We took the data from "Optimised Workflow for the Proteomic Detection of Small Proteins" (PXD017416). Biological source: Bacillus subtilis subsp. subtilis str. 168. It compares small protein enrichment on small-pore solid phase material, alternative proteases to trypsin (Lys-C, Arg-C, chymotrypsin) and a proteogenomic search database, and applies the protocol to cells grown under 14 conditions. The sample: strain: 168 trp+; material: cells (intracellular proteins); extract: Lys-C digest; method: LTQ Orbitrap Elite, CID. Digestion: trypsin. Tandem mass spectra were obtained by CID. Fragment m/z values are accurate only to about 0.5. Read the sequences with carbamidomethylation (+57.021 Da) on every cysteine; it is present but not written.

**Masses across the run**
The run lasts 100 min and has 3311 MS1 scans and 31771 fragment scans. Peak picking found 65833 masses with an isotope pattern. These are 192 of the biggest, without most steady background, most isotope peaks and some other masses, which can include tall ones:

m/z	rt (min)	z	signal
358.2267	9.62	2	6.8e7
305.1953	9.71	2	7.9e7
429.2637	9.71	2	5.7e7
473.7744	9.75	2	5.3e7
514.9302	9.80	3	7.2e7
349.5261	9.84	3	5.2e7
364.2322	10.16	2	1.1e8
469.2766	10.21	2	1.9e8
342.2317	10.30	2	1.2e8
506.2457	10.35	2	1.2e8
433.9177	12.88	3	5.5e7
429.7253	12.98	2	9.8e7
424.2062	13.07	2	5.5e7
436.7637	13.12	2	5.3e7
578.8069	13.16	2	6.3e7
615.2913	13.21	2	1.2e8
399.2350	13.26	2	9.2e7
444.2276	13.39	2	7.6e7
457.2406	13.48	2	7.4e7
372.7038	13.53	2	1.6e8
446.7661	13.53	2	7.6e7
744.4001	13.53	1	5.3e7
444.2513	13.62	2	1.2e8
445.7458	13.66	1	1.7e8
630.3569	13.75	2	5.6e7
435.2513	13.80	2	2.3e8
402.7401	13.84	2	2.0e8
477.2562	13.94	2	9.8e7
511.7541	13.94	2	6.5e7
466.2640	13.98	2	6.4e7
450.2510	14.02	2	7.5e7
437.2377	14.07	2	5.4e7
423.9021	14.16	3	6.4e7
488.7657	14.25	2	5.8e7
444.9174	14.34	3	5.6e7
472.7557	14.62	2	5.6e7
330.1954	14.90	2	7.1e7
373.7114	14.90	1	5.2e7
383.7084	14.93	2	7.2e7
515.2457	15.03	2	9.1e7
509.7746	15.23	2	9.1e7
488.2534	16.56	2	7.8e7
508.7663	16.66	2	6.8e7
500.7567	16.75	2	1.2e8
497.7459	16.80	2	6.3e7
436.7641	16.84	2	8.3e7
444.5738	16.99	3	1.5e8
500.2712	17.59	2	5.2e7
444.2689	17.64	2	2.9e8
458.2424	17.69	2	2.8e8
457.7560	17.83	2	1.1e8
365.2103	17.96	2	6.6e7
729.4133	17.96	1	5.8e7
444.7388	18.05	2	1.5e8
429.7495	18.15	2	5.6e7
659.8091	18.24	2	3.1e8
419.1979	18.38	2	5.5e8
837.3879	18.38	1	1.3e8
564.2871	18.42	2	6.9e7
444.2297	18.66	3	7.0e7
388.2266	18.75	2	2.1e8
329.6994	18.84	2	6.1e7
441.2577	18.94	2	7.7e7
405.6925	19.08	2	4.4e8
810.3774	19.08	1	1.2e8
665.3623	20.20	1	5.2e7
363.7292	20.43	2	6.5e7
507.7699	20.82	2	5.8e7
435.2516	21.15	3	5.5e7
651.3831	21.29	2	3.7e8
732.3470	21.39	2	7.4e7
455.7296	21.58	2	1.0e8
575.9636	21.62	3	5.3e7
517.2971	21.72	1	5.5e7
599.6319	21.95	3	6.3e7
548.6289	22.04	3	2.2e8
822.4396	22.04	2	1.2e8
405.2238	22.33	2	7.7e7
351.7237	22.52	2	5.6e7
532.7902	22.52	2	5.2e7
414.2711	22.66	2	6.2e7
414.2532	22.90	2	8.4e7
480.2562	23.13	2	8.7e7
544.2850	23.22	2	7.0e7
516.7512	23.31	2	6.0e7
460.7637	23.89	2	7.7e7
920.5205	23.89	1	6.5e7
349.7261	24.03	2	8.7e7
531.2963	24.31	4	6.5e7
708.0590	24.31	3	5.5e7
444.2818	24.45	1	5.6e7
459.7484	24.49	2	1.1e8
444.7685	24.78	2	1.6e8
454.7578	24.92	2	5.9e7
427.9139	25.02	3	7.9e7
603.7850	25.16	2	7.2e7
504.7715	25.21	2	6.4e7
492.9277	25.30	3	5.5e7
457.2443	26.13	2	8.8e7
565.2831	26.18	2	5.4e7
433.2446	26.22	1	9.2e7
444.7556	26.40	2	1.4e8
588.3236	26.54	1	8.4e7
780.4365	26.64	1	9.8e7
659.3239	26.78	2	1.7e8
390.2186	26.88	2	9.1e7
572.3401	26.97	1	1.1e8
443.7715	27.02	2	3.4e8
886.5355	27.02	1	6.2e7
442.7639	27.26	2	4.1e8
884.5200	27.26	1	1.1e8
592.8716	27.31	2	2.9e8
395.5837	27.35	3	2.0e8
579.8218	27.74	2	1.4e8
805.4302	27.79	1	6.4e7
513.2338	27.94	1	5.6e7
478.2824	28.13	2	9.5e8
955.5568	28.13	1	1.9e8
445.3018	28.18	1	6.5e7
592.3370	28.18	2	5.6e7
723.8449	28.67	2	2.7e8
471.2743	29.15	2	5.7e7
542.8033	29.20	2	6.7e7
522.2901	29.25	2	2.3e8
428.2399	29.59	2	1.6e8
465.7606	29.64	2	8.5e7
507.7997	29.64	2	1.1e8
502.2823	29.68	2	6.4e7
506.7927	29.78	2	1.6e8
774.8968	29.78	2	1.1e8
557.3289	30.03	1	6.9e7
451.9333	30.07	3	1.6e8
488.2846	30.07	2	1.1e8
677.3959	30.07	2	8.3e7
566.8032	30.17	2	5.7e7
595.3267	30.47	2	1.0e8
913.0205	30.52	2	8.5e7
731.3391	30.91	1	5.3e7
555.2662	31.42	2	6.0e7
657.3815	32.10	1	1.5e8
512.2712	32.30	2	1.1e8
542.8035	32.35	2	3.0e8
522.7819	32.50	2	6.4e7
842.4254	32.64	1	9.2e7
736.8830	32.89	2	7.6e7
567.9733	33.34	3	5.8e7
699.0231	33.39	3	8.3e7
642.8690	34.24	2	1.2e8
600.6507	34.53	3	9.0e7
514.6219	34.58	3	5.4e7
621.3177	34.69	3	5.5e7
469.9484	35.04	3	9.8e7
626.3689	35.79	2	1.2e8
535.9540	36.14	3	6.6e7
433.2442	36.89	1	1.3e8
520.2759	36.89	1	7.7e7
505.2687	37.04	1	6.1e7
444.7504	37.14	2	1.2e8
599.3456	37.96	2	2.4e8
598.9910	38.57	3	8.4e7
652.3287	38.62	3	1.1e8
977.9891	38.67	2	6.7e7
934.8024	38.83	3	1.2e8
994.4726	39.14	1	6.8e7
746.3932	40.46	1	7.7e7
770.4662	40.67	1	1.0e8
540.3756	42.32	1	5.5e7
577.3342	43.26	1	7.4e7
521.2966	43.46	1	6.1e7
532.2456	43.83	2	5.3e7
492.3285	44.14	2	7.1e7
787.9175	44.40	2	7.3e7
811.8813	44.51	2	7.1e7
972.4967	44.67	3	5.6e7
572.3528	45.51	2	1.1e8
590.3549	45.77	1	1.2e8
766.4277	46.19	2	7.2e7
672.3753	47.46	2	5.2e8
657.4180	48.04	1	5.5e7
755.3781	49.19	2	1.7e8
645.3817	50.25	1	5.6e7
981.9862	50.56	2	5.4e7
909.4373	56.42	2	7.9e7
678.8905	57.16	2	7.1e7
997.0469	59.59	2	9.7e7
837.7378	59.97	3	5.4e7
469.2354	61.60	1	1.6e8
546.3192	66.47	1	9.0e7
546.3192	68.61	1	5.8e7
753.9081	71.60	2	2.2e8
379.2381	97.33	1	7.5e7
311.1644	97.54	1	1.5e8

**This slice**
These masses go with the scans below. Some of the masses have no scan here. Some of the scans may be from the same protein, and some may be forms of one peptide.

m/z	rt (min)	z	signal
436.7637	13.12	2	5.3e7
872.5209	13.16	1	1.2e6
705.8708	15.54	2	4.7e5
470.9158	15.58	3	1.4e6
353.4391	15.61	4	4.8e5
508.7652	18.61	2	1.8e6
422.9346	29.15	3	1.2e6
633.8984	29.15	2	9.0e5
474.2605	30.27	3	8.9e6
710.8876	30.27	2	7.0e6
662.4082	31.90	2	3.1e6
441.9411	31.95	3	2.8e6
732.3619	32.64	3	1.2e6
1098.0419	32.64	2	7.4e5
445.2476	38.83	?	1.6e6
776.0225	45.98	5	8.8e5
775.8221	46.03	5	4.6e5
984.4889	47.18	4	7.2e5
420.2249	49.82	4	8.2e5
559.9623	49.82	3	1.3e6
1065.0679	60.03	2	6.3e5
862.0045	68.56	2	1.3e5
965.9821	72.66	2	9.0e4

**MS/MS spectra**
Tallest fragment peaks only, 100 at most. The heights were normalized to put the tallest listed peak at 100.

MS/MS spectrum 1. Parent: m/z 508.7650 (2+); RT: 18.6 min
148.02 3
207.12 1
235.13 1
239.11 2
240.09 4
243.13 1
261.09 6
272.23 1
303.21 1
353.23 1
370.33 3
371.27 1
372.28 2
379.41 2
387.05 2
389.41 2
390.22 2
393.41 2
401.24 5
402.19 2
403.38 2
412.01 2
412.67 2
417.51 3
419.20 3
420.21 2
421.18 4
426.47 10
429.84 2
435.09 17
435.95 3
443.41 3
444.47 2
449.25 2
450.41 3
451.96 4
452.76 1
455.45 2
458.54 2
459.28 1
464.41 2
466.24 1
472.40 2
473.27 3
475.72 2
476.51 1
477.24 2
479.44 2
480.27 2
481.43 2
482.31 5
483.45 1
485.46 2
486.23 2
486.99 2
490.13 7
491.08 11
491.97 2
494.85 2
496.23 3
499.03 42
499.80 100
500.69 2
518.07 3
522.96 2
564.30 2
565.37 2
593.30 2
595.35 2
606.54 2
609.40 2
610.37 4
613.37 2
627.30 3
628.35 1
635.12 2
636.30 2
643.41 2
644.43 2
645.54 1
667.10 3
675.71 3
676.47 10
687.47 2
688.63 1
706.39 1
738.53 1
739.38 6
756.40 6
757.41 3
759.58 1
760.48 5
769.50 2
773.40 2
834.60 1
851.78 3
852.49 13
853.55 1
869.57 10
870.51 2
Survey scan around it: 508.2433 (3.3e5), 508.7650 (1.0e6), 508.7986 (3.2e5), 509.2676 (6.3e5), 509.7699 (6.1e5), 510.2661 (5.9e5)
Candidate: QKLEQELE (prob. 99%)
From: Transcription elongation factor GreA (greA, P80240)
Peaks accounted for:
| m/z | ion |
|---|---|
| 148.02 | y1 |
| 239.11 | b2-H2O |
| 240.09 | b2-NH3 |
| 261.09 | y2 |
| 370.33 | b3 |
| 390.22 | y3 |
| 426.47 | b7-H2O++ |
| 435.09 | b7++ |
| 482.31 | b4-NH3 |
| 483.45 | b4-NH3 isotope |
| 499.80 | p-H2O++ |
| 610.37 | b5-NH3 |
| 627.30 | b5 |
| 628.35 | b5 isotope |
| 739.38 | b6-NH3 |
| 756.40 | b6 |
| 757.41 | b6 isotope |
| 760.48 | y6 |
| 852.49 | b7-NH3 |
| 853.55 | b7-NH3 isotope |
| 869.57 | b7 |

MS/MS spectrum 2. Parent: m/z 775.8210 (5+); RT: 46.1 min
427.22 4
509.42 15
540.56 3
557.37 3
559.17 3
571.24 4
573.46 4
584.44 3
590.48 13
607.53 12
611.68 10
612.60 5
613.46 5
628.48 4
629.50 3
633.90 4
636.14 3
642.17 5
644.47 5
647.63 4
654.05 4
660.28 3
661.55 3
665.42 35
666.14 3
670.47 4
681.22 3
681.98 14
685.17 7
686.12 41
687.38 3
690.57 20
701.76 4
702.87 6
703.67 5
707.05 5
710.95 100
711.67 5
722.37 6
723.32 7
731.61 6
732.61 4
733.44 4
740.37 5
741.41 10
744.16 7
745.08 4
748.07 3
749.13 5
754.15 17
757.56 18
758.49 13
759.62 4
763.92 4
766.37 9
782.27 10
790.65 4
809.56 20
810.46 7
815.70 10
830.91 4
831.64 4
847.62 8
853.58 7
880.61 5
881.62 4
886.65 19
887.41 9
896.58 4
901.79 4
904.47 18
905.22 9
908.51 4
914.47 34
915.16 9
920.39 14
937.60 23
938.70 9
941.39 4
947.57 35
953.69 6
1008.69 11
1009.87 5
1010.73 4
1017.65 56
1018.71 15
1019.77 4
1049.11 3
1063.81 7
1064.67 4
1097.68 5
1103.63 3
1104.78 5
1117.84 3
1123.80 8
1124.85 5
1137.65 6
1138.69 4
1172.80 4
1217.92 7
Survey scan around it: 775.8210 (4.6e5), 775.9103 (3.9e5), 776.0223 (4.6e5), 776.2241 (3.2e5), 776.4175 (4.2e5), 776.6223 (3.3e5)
Candidate: HGVVHYAVANMPGAVPRTSTIALTNVTVPYALQIANK selected as M+1 (prob. 85%) / HGVVHYAVAN[Deamidated]MPGAVPRTSTIALTNVTVPYALQIANK (prob. 5%)
From: Alanine dehydrogenase (ald, Q08352)
Peaks accounted for, assuming the first:
| m/z | ion |
|---|---|
| 509.42 | y9++ |
| 573.46 | y5 |
| 590.48 | b11++ |
| 665.42 | a6 |
| 686.12 | y6 |
| 757.56 | y7 |
| 766.37 | y14++ |
| 815.70 | b24+++ |
| 886.65 | b26+++ |
| 915.16 | y17++ |
| 920.39 | y8 or b27+++ |
| 1017.65 | y9 |
| 1018.71 | y9 isotope |

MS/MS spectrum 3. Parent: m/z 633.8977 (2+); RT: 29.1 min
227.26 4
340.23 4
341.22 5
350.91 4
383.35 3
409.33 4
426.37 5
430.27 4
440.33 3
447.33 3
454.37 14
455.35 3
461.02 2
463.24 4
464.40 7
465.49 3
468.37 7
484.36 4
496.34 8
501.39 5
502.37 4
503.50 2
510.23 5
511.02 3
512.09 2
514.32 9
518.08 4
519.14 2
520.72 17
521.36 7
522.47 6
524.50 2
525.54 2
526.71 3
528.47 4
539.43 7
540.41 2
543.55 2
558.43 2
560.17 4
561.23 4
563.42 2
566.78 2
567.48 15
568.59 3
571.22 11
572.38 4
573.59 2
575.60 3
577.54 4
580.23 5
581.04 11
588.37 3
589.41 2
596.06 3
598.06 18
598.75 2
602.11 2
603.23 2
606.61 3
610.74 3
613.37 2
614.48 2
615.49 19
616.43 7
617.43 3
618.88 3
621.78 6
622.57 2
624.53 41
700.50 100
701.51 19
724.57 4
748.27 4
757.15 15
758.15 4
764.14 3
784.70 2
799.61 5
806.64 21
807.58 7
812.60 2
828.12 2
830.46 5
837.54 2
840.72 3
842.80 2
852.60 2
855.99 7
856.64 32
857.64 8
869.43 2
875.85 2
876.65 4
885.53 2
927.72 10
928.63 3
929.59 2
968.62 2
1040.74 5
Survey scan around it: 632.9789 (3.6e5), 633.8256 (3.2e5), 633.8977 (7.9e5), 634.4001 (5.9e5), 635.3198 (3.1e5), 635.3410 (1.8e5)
Candidate: ILLAGVPGVSRGK (prob. 99%)
From: Alanine dehydrogenase (ald, Q08352)
Peaks accounted for:
| m/z | ion |
|---|---|
| 227.26 | b2 |
| 383.35 | a4 |
| 447.33 | y4 |
| 468.37 | b5 |
| 520.72 | y11++ |
| 567.48 | b6 |
| 568.59 | b6 isotope |
| 624.53 | p-H2O++ |
| 700.50 | y7 |
| 701.51 | y7 isotope |
| 799.61 | y8 |
| 856.64 | y9 |
| 857.64 | y9 isotope |
| 927.72 | y10 |
| 928.63 | y10 isotope |
| 1040.74 | y11 |

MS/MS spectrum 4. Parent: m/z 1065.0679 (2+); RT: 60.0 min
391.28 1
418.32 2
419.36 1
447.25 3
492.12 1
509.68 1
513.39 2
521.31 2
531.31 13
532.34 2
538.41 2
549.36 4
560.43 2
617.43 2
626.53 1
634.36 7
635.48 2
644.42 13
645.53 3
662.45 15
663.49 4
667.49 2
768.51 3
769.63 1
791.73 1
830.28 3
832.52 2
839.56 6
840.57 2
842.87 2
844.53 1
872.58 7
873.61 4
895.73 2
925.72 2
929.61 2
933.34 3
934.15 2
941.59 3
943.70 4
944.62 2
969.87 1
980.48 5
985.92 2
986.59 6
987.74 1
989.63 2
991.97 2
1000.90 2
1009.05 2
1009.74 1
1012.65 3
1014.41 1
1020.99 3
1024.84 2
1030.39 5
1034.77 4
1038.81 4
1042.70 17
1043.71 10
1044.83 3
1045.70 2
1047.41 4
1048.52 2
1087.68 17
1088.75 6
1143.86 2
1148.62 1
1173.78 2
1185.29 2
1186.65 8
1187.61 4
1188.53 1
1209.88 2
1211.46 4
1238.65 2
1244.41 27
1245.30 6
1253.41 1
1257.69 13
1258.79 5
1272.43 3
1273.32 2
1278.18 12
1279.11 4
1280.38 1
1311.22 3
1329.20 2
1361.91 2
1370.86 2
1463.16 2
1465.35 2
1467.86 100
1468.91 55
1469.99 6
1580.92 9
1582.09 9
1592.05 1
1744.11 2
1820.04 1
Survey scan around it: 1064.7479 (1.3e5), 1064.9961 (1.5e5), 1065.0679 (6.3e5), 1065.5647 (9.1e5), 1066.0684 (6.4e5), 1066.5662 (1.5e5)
Candidate: GITGGYLPIAVTFATEDIYK (prob. 90%)
From: L-Lysine--8-amino-7-oxononanoate transaminase (bioK, P53555)
Peaks accounted for:
| m/z | ion |
|---|---|
| 531.31 | b6-H2O |
| 532.34 | b6-H2O isotope |
| 538.41 | y4 |
| 549.36 | b6 |
| 634.36 | a7 |
| 644.42 | b7-H2O |
| 645.53 | b7-H2O isotope |
| 662.45 | b7 |
| 663.49 | b7 isotope |
| 768.51 | y6 |
| 769.63 | y6 isotope |
| 839.56 | y7 |
| 840.57 | y7 isotope |
| 872.58 | b9 |
| 873.61 | b9 isotope |
| 943.70 | b10 |
| 944.62 | b10 isotope |
| 986.59 | y8 |
| 987.74 | y8 isotope |
| 1042.70 | b11 |
| 1043.71 | b11 isotope |
| 1087.68 | y9 |
| 1088.75 | y9 isotope |
| 1186.65 | y10 |
| 1187.61 | y10 isotope |
| 1257.69 | y11 |
| 1258.79 | y11 isotope |
| 1467.86 | y13 |
| 1468.91 | y13 isotope |
| 1580.92 | y14 |
| 1582.09 | y14 isotope |
| 1744.11 | y15 |
| 1820.04 | b18 |

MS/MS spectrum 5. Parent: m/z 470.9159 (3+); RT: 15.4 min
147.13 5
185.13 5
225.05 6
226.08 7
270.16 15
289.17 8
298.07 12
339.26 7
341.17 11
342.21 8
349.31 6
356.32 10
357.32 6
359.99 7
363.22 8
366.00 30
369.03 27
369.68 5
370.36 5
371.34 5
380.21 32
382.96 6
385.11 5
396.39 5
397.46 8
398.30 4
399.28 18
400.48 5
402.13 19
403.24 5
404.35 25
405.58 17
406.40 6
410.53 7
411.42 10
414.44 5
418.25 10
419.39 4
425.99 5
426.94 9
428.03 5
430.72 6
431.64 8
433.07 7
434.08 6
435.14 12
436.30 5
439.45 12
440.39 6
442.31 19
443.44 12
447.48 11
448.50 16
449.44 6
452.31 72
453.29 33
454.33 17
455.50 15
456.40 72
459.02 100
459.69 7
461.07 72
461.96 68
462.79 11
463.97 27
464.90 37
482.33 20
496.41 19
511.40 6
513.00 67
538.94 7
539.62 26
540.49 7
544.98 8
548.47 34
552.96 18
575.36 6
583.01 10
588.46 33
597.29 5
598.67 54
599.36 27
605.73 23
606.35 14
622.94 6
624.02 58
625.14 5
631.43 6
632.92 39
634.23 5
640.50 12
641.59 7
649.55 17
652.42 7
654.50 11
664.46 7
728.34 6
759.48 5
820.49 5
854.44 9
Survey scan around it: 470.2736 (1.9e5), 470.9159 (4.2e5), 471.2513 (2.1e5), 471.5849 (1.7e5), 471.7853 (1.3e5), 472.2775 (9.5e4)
Candidate: EADALTRDHIAAK (prob. 99%)
From: Uncharacterized peptidase YqhT (yqhT, P54518)
Peaks accounted for:
| m/z | ion |
|---|---|
| 147.13 | y1 |
| 289.17 | y3 |
| 298.07 | b3-H2O |
| 402.13 | y4 |
| 403.24 | y4 isotope |
| 456.40 | y8++ |
| 464.90 | p-H2O+++ |
| 496.41 | b9-H2O++ |
| 513.00 | y9++ |
| 548.47 | y10++ |
| 552.96 | b10-H2O++ |
| 588.46 | b11-H2O++ |
| 605.73 | y11++ |
| 624.02 | b12-H2O++ |
| 632.92 | b12++ |
| 654.50 | y6 |
| 854.44 | b8-H2O |

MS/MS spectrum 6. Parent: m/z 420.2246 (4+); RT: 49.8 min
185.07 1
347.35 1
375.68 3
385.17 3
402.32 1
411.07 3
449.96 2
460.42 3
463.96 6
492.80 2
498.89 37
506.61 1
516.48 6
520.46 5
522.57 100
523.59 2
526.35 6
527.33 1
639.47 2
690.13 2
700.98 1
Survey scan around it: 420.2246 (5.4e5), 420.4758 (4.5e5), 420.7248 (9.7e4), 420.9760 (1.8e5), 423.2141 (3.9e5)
Candidate: IADDAFRHILTFMK (prob. 99%)
From: Uncharacterized peptidase YqhT (yqhT, P54518)
Peaks accounted for:
| m/z | ion |
|---|---|
| 385.17 | b10+++ |
| 460.42 | y11+++ |
| 463.96 | b8++ |
| 498.89 | y12+++ |
| 520.46 | b9++ |
| 522.57 | y13+++ |
| 526.35 | y4 |
| 527.33 | y4 isotope |

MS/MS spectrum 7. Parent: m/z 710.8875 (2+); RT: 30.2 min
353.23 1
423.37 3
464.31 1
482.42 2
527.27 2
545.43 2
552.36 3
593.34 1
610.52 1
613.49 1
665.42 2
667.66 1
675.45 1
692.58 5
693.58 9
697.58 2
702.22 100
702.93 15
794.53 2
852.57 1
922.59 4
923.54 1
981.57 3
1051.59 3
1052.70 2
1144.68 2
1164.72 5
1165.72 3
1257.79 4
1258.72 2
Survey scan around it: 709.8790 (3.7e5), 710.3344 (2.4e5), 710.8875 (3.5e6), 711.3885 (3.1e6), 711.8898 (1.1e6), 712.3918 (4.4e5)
Against scan 1, this peptide measures about 404.25 Da heavier. Shifted by that mass: scan 1's y1 to 552.36 (y4 here), y2 to 665.42 (y5 here), y3 to 794.53 (y6 here), y6 to 1164.72 (y9 here).
Candidate: QKLEQELEYLK (prob. 99%)
From: Transcription elongation factor GreA (greA, P80240)
Peaks accounted for:
| m/z | ion |
|---|---|
| 423.37 | y3 |
| 552.36 | y4 |
| 665.42 | y5 |
| 702.22 | p-H2O++ |
| 794.53 | y6 |
| 852.57 | b7-NH3 |
| 922.59 | y7 |
| 923.54 | y7 isotope |
| 981.57 | b8-NH3 |
| 1051.59 | y8 |
| 1052.70 | y8 isotope |
| 1144.68 | b9-NH3 |
| 1164.72 | y9 |
| 1165.72 | y9 isotope |
| 1257.79 | b10-NH3 |
| 1258.72 | b10-NH3 isotope |

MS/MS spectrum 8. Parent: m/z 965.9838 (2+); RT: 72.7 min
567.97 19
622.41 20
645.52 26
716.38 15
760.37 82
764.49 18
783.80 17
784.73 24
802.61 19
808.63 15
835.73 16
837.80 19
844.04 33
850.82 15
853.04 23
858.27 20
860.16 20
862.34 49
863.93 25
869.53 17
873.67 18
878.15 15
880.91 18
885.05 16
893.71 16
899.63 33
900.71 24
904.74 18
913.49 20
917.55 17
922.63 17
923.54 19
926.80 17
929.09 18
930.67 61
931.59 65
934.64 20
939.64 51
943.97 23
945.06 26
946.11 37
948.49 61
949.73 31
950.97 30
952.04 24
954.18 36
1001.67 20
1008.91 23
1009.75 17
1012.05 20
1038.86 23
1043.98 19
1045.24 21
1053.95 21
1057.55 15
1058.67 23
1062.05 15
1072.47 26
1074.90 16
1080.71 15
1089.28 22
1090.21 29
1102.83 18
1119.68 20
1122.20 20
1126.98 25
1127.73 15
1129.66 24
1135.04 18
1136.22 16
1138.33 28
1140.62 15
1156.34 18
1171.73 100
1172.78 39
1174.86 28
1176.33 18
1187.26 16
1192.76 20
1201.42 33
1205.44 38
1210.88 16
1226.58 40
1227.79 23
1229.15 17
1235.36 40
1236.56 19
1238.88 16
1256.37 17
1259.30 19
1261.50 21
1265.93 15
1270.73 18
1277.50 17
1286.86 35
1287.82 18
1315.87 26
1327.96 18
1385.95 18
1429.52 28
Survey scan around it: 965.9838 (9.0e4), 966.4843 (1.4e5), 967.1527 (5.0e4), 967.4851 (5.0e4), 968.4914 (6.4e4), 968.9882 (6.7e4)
Candidate: none found

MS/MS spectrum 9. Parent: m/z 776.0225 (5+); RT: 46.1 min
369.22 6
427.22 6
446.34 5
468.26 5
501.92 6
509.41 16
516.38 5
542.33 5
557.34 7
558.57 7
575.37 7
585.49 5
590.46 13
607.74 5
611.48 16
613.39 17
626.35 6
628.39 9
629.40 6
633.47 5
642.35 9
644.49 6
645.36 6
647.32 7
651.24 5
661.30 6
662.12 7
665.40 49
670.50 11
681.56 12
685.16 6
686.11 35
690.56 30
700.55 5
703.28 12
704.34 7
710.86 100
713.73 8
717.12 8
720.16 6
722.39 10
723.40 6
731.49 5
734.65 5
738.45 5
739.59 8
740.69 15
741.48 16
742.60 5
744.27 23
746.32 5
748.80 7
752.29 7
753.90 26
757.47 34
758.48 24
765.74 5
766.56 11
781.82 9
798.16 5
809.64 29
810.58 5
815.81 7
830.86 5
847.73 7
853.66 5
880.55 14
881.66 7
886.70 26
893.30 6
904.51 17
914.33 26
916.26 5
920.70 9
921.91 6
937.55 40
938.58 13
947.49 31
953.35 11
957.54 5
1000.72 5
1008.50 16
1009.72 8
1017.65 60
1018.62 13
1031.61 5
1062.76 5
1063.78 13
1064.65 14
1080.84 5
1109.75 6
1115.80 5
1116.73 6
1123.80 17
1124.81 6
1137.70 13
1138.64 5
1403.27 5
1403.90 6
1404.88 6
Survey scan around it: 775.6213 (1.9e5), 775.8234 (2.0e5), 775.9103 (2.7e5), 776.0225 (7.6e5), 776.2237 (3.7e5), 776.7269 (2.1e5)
Candidate: HGVVHYAVANMPGAVPRTSTIALTNVTVPYALQIANK selected as M+2 (prob. 80%) / HGVVHYAVANMPGAVPRTSTIALTN[Deamidated]VTVPYALQIANK selected as M+1 (prob. 5%)
From: Alanine dehydrogenase (ald, Q08352)
Peaks accounted for, assuming the first:
| m/z | ion |
|---|---|
| 509.41 | y9++ |
| 590.46 | b11++ |
| 665.40 | a6 |
| 686.11 | y6 |
| 703.28 | b14++ |
| 744.27 | b22+++ |
| 757.47 | y7 |
| 766.56 | y14++ |
| 781.82 | b23+++ |
| 886.70 | b26+++ |
| 920.70 | y8 or b18-H2O++ |
| 953.35 | b28+++ |
| 1017.65 | y9 |
| 1018.62 | y9 isotope |
| 1063.78 | b31+++ |
| 1116.73 | y10 |
| 1137.70 | y21++ |

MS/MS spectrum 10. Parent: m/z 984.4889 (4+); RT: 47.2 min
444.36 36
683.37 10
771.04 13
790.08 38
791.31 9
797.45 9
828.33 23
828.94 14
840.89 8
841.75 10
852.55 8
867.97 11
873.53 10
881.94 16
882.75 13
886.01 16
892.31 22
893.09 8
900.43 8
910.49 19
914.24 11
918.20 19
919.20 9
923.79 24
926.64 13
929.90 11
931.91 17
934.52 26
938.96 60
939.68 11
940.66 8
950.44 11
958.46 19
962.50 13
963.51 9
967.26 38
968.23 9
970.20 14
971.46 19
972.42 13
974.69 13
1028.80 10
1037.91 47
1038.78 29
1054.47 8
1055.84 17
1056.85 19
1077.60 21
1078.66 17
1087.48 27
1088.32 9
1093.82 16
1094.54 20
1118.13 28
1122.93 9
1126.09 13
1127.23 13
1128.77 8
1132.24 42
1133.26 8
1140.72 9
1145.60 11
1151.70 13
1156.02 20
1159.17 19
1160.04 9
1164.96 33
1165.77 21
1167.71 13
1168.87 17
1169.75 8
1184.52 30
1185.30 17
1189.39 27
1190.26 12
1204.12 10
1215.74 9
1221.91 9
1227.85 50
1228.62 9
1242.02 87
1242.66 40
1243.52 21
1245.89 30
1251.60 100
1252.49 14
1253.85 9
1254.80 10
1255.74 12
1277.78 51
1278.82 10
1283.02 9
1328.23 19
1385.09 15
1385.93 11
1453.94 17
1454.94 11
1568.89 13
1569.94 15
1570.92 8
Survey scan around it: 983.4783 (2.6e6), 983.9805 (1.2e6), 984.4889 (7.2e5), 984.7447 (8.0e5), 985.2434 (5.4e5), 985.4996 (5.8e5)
Candidate: ALADNTALRAGLNTAN[Deamidated]GHVTYEAVARDLGYEYVPAEK (prob. 30%)
From: Alanine dehydrogenase (ald, Q08352), if the peptide is right
Peaks accounted for:
| m/z | ion |
|---|---|
| 444.36 | y4 |
| 790.08 | y21+++ |
| 840.89 | y15++ |
| 881.94 | b18++ |
| 926.64 | b9 |
| 1037.91 | y18++ |
| 1054.47 | b11 |
| 1164.96 | b33+++ |
| 1167.71 | b12 |
| 1184.52 | y21++ |
| 1242.02 | y22++ |
| 1453.94 | b15 |
| 1454.94 | b15 isotope |
| 1568.89 | b16 |
| 1569.94 | b16 isotope |

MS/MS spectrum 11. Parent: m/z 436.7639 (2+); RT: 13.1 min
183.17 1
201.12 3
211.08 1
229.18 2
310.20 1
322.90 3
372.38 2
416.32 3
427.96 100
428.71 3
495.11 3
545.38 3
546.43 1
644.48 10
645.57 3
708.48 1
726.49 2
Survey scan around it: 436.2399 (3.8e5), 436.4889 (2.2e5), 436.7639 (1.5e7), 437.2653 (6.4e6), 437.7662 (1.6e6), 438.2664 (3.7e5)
Candidate: EVVERIK (prob. 99%)
From: Transcription elongation factor GreA (greA, P80240)
Peaks accounted for:
| m/z | ion |
|---|---|
| 201.12 | a2 |
| 229.18 | b2 |
| 310.20 | b3-H2O |
| 322.90 | y5++ |
| 372.38 | y6++ |
| 416.32 | y3 |
| 427.96 | p-H2O++ |
| 545.38 | y4 |
| 546.43 | y4 isotope |
| 644.48 | y5 |
| 645.57 | y5 isotope |
| 708.48 | b6-H2O |

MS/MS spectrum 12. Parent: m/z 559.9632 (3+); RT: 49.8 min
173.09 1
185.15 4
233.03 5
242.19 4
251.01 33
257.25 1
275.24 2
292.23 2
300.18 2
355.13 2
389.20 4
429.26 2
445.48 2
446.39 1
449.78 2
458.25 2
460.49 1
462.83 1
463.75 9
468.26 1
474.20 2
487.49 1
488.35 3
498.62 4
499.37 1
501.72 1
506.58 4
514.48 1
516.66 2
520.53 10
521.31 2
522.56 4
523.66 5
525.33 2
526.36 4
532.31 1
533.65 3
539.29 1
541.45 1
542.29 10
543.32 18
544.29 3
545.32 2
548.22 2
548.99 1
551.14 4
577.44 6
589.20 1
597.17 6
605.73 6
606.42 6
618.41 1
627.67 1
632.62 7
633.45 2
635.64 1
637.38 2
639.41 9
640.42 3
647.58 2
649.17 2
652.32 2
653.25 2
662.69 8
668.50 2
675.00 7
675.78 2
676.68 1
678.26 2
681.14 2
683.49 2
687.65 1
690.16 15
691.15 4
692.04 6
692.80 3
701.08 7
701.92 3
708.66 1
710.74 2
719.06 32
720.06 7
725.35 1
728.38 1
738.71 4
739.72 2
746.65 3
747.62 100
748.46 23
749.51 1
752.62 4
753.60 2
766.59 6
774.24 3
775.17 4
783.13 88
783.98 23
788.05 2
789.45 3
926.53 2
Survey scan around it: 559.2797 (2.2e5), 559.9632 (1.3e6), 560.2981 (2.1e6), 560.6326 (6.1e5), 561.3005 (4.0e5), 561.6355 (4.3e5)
The same neutral mass as scan 6, in a different charge state and at about the same time. Recurring here: scan 6's b8++, b9++ and y4.
Candidate: IADDAFRHILTFMK (prob. 99%)
From: Uncharacterized peptidase YqhT (yqhT, P54518)
Peaks accounted for:
| m/z | ion |
|---|---|
| 185.15 | b2 |
| 463.75 | b8++ |
| 520.53 | b9++ |
| 526.36 | y4 |
| 639.41 | y5 |
| 640.42 | y5 isotope |
| 690.16 | y11++ |
| 747.62 | y12++ |
| 783.13 | y13++ |
| 789.45 | b7 |
| 926.53 | b8 |

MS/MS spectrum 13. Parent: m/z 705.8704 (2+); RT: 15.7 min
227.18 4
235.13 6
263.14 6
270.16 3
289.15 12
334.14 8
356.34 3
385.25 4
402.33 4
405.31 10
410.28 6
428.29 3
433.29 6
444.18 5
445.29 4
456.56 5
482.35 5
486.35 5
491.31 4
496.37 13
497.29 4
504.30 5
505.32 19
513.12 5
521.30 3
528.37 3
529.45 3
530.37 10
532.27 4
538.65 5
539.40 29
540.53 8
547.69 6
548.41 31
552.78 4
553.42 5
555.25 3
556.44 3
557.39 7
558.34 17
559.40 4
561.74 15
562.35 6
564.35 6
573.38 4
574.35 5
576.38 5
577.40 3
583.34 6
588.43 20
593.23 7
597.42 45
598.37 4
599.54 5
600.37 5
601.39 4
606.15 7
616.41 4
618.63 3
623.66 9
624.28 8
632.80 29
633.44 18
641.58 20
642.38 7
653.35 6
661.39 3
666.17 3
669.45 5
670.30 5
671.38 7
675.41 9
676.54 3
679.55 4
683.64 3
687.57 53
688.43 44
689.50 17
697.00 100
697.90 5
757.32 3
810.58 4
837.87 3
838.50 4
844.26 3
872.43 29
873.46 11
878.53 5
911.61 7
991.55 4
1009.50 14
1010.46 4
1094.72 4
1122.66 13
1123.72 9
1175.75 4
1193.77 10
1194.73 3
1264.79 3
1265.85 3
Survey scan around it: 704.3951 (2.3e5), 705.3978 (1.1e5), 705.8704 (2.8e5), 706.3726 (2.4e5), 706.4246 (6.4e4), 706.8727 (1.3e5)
Same neutral mass as scan 5, in a different charge state and at about the same time. Shared peaks include that scan's y3, y4 and y10++.
Candidate: EADALTRDHIAAK (prob. 99%)
From: Uncharacterized peptidase YqhT (yqhT, P54518)
Peaks accounted for:
| m/z | ion |
|---|---|
| 289.15 | y3 |
| 385.25 | y4-NH3 |
| 402.33 | y4 |
| 482.35 | b5-H2O |
| 505.32 | b9++ |
| 539.40 | y5 |
| 540.53 | y5 isotope |
| 548.41 | y10++ |
| 561.74 | b10++ |
| 573.38 | a6 |
| 583.34 | b6-H2O |
| 597.42 | b11++ |
| 641.58 | y12++ |
| 697.00 | p-H2O++ |
| 810.58 | y7 |
| 872.43 | b8 |
| 873.46 | b8 isotope |
| 911.61 | y8 |
| 991.55 | b9-H2O |
| 1009.50 | b9 |
| 1010.46 | b9 isotope |
| 1122.66 | b10 |
| 1123.72 | b10 isotope |
| 1193.77 | b11 |
| 1194.73 | b11 isotope |

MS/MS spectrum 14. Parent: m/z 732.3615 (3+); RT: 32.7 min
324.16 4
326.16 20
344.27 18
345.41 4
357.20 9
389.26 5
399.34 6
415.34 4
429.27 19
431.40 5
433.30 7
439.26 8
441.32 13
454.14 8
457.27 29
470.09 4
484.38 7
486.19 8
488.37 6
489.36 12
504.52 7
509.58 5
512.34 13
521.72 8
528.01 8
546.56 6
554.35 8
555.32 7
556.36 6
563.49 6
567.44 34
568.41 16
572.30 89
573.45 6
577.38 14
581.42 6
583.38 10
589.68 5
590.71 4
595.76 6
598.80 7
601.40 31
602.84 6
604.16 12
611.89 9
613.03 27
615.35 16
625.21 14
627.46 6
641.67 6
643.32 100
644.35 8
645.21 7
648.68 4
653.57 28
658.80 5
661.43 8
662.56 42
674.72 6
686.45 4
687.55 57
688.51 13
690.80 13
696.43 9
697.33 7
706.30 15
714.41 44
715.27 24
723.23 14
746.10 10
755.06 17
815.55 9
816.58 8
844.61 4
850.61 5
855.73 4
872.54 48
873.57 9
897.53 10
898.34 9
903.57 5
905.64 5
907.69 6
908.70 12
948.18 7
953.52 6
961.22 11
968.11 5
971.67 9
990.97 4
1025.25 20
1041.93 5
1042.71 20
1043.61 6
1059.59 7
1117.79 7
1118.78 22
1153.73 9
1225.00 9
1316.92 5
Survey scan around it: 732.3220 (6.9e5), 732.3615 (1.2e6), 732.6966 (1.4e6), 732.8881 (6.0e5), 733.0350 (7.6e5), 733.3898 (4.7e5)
Candidate: GYCSDITRTVAVGQPSDQLK (prob. 99%)
From: Uncharacterized peptidase YqhT (yqhT, P54518)
Peaks accounted for:
| m/z | ion |
|---|---|
| 344.27 | y6++ |
| 577.38 | b10++ |
| 583.38 | b5 |
| 613.03 | b11++ or y12-H2O++ |
| 662.56 | b12++ |
| 687.55 | y6 |
| 688.51 | y6 isotope |
| 696.43 | b6 |
| 746.10 | b14-H2O++ |
| 755.06 | b14++ |
| 815.55 | y7 |
| 872.54 | y8 |
| 873.57 | y8 isotope |
| 953.52 | b8 |
| 971.67 | y9 |
| 1025.25 | b19++ |
| 1042.71 | y10 |
| 1043.61 | y10 isotope |
| 1153.73 | b10 |

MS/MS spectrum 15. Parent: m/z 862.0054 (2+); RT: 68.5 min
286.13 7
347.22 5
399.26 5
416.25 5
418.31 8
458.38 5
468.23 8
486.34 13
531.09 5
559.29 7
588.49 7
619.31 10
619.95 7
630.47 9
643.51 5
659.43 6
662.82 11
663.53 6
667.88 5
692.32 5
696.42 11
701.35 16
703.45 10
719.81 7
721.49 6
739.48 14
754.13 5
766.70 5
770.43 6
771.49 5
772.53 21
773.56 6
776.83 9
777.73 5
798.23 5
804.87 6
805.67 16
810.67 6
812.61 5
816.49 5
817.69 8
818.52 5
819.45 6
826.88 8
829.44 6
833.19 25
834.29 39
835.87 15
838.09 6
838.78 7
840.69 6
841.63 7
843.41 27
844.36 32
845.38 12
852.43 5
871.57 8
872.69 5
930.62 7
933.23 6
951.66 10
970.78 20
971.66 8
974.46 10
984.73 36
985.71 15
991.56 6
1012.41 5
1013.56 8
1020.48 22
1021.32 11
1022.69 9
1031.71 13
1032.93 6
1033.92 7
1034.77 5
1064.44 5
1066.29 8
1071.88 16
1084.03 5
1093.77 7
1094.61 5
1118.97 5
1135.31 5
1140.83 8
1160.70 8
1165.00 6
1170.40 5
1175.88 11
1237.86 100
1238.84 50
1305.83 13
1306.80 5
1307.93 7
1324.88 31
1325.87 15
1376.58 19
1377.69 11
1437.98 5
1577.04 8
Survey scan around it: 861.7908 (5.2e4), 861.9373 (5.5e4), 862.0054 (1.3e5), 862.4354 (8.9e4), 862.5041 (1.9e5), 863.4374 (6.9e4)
Candidate: DGLLSPGVLVAAAELGIK (prob. 99%)
From: Histidinol dehydrogenase (hisD, O34651)
Peaks accounted for:
| m/z | ion |
|---|---|
| 286.13 | b3 |
| 399.26 | b4 |
| 458.38 | a5 |
| 468.23 | b5-H2O |
| 486.34 | b5 |
| 559.29 | y5 |
| 630.47 | y6 |
| 701.35 | y7 |
| 721.49 | b8-H2O |
| 739.48 | b8 |
| 772.53 | y8 |
| 773.56 | y8 isotope |
| 871.57 | y9 |
| 872.69 | y9 isotope |
| 951.66 | b10 |
| 984.73 | y10 |
| 985.71 | y10 isotope |
| 1022.69 | b11 |
| 1093.77 | b12 |
| 1094.61 | b12 isotope |
| 1140.83 | y12 |
| 1237.86 | y13 |
| 1238.84 | y13 isotope |
| 1307.93 | y14-NH3 |
| 1324.88 | y14 |
| 1325.87 | y14 isotope |
| 1437.98 | y15 |
| 1577.04 | b17 |

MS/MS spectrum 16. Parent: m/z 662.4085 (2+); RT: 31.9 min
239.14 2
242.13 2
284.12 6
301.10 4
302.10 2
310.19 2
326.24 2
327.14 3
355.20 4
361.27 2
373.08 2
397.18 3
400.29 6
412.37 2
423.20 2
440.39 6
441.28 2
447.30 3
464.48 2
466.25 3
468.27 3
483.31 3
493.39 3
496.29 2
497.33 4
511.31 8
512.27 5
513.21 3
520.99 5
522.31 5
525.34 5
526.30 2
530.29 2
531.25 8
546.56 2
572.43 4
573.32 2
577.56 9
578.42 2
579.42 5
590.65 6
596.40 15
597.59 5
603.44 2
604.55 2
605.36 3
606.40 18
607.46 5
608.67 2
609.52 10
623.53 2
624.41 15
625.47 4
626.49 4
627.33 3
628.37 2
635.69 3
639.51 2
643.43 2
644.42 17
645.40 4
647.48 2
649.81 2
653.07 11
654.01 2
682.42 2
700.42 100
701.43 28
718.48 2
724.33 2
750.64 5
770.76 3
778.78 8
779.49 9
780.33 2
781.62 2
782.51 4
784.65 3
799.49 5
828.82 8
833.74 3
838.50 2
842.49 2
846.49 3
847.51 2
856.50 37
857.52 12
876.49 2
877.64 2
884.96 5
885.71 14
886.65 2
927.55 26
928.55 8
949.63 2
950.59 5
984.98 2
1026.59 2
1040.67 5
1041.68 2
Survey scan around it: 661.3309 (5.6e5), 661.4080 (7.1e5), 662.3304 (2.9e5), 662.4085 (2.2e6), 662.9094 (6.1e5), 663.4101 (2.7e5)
Relative to scan 3, the neutral mass is about 57.02 Da heavier. Shared peaks include that scan's y4, y7, y8, y9, y10 and y11. Shifted by that mass: that scan's b2 to 284.12 (b3 here), b5 to 525.34 (b6 here), b6 to 624.41 (b7 here).
Candidate: GILLAGVPGVSRGK (prob. 99%)
From: Alanine dehydrogenase (ald, Q08352)
Peaks accounted for:
| m/z | ion |
|---|---|
| 284.12 | b3 |
| 440.39 | a5 |
| 447.30 | y4 |
| 468.27 | b5 |
| 497.33 | a6 |
| 525.34 | b6 |
| 526.30 | b6 isotope |
| 577.56 | y12++ |
| 596.40 | a7 |
| 603.44 | y6 |
| 606.40 | b7-H2O |
| 607.46 | b7-H2O isotope |
| 624.41 | b7 |
| 625.47 | b7 isotope |
| 700.42 | y7 |
| 701.43 | y7 isotope |
| 799.49 | y8 |
| 838.50 | y9-H2O |
| 856.50 | y9 |
| 857.52 | y9 isotope |
| 877.64 | b10 |
| 927.55 | y10 |
| 928.55 | y10 isotope |
| 1040.67 | y11 |
| 1041.68 | y11 isotope |

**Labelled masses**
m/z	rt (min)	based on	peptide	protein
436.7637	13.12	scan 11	EVVERIK	greA
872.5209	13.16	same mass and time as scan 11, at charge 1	EVVERIK	greA
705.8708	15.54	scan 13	EADALTRDHIAAK	yqhT
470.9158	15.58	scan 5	EADALTRDHIAAK	yqhT
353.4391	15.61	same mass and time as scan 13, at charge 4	EADALTRDHIAAK	yqhT
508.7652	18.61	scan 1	QKLEQELE	greA
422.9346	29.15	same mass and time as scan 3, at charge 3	ILLAGVPGVSRGK	ald
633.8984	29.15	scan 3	ILLAGVPGVSRGK	ald
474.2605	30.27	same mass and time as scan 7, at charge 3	QKLEQELEYLK	greA
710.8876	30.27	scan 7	QKLEQELEYLK	greA
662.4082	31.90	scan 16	GILLAGVPGVSRGK	ald
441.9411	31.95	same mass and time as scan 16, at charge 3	GILLAGVPGVSRGK	ald
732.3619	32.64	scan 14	GYCSDITRTVAVGQPSDQLK	yqhT
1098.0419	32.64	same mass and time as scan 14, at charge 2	GYCSDITRTVAVGQPSDQLK	yqhT
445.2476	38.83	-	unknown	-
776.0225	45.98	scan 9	HGVVHYAVANMPGAVPRTSTIALTNVTVPYALQIANK selected as M+2 (uncertain)	ald
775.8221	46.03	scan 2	HGVVHYAVANMPGAVPRTSTIALTNVTVPYALQIANK selected as M+1	ald
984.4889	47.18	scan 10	ALADNTALRAGLNTAN[Deamidated]GHVTYEAVARDLGYEYVPAEK (only a guess)	ald, if the peptide is right
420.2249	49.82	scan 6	IADDAFRHILTFMK	yqhT
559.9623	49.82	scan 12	IADDAFRHILTFMK	yqhT
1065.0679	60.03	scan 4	GITGGYLPIAVTFATEDIYK	bioK
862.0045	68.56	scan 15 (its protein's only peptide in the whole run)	DGLLSPGVLVAAAELGIK	hisD (rests on one peptide)
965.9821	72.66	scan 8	unknown	-

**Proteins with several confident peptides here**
- Scans 1, 7 and 11: 3 peptides of Transcription elongation factor GreA (greA, P80240). These scans cover residues 15-25 and 31-37 of its 157 residues.
- Scans 2, 3, 9 and 16: 3 peptides of Alanine dehydrogenase (ald, Q08352). These scans cover residues 155-168 and 290-326 of its 378 residues. Scan 10 may belong here too.
- Scans 5, 6, 12, 13 and 14: 3 peptides of Uncharacterized peptidase YqhT (yqhT, P54518). These scans cover residues 142-155, 219-238 and 263-275 of its 353 residues.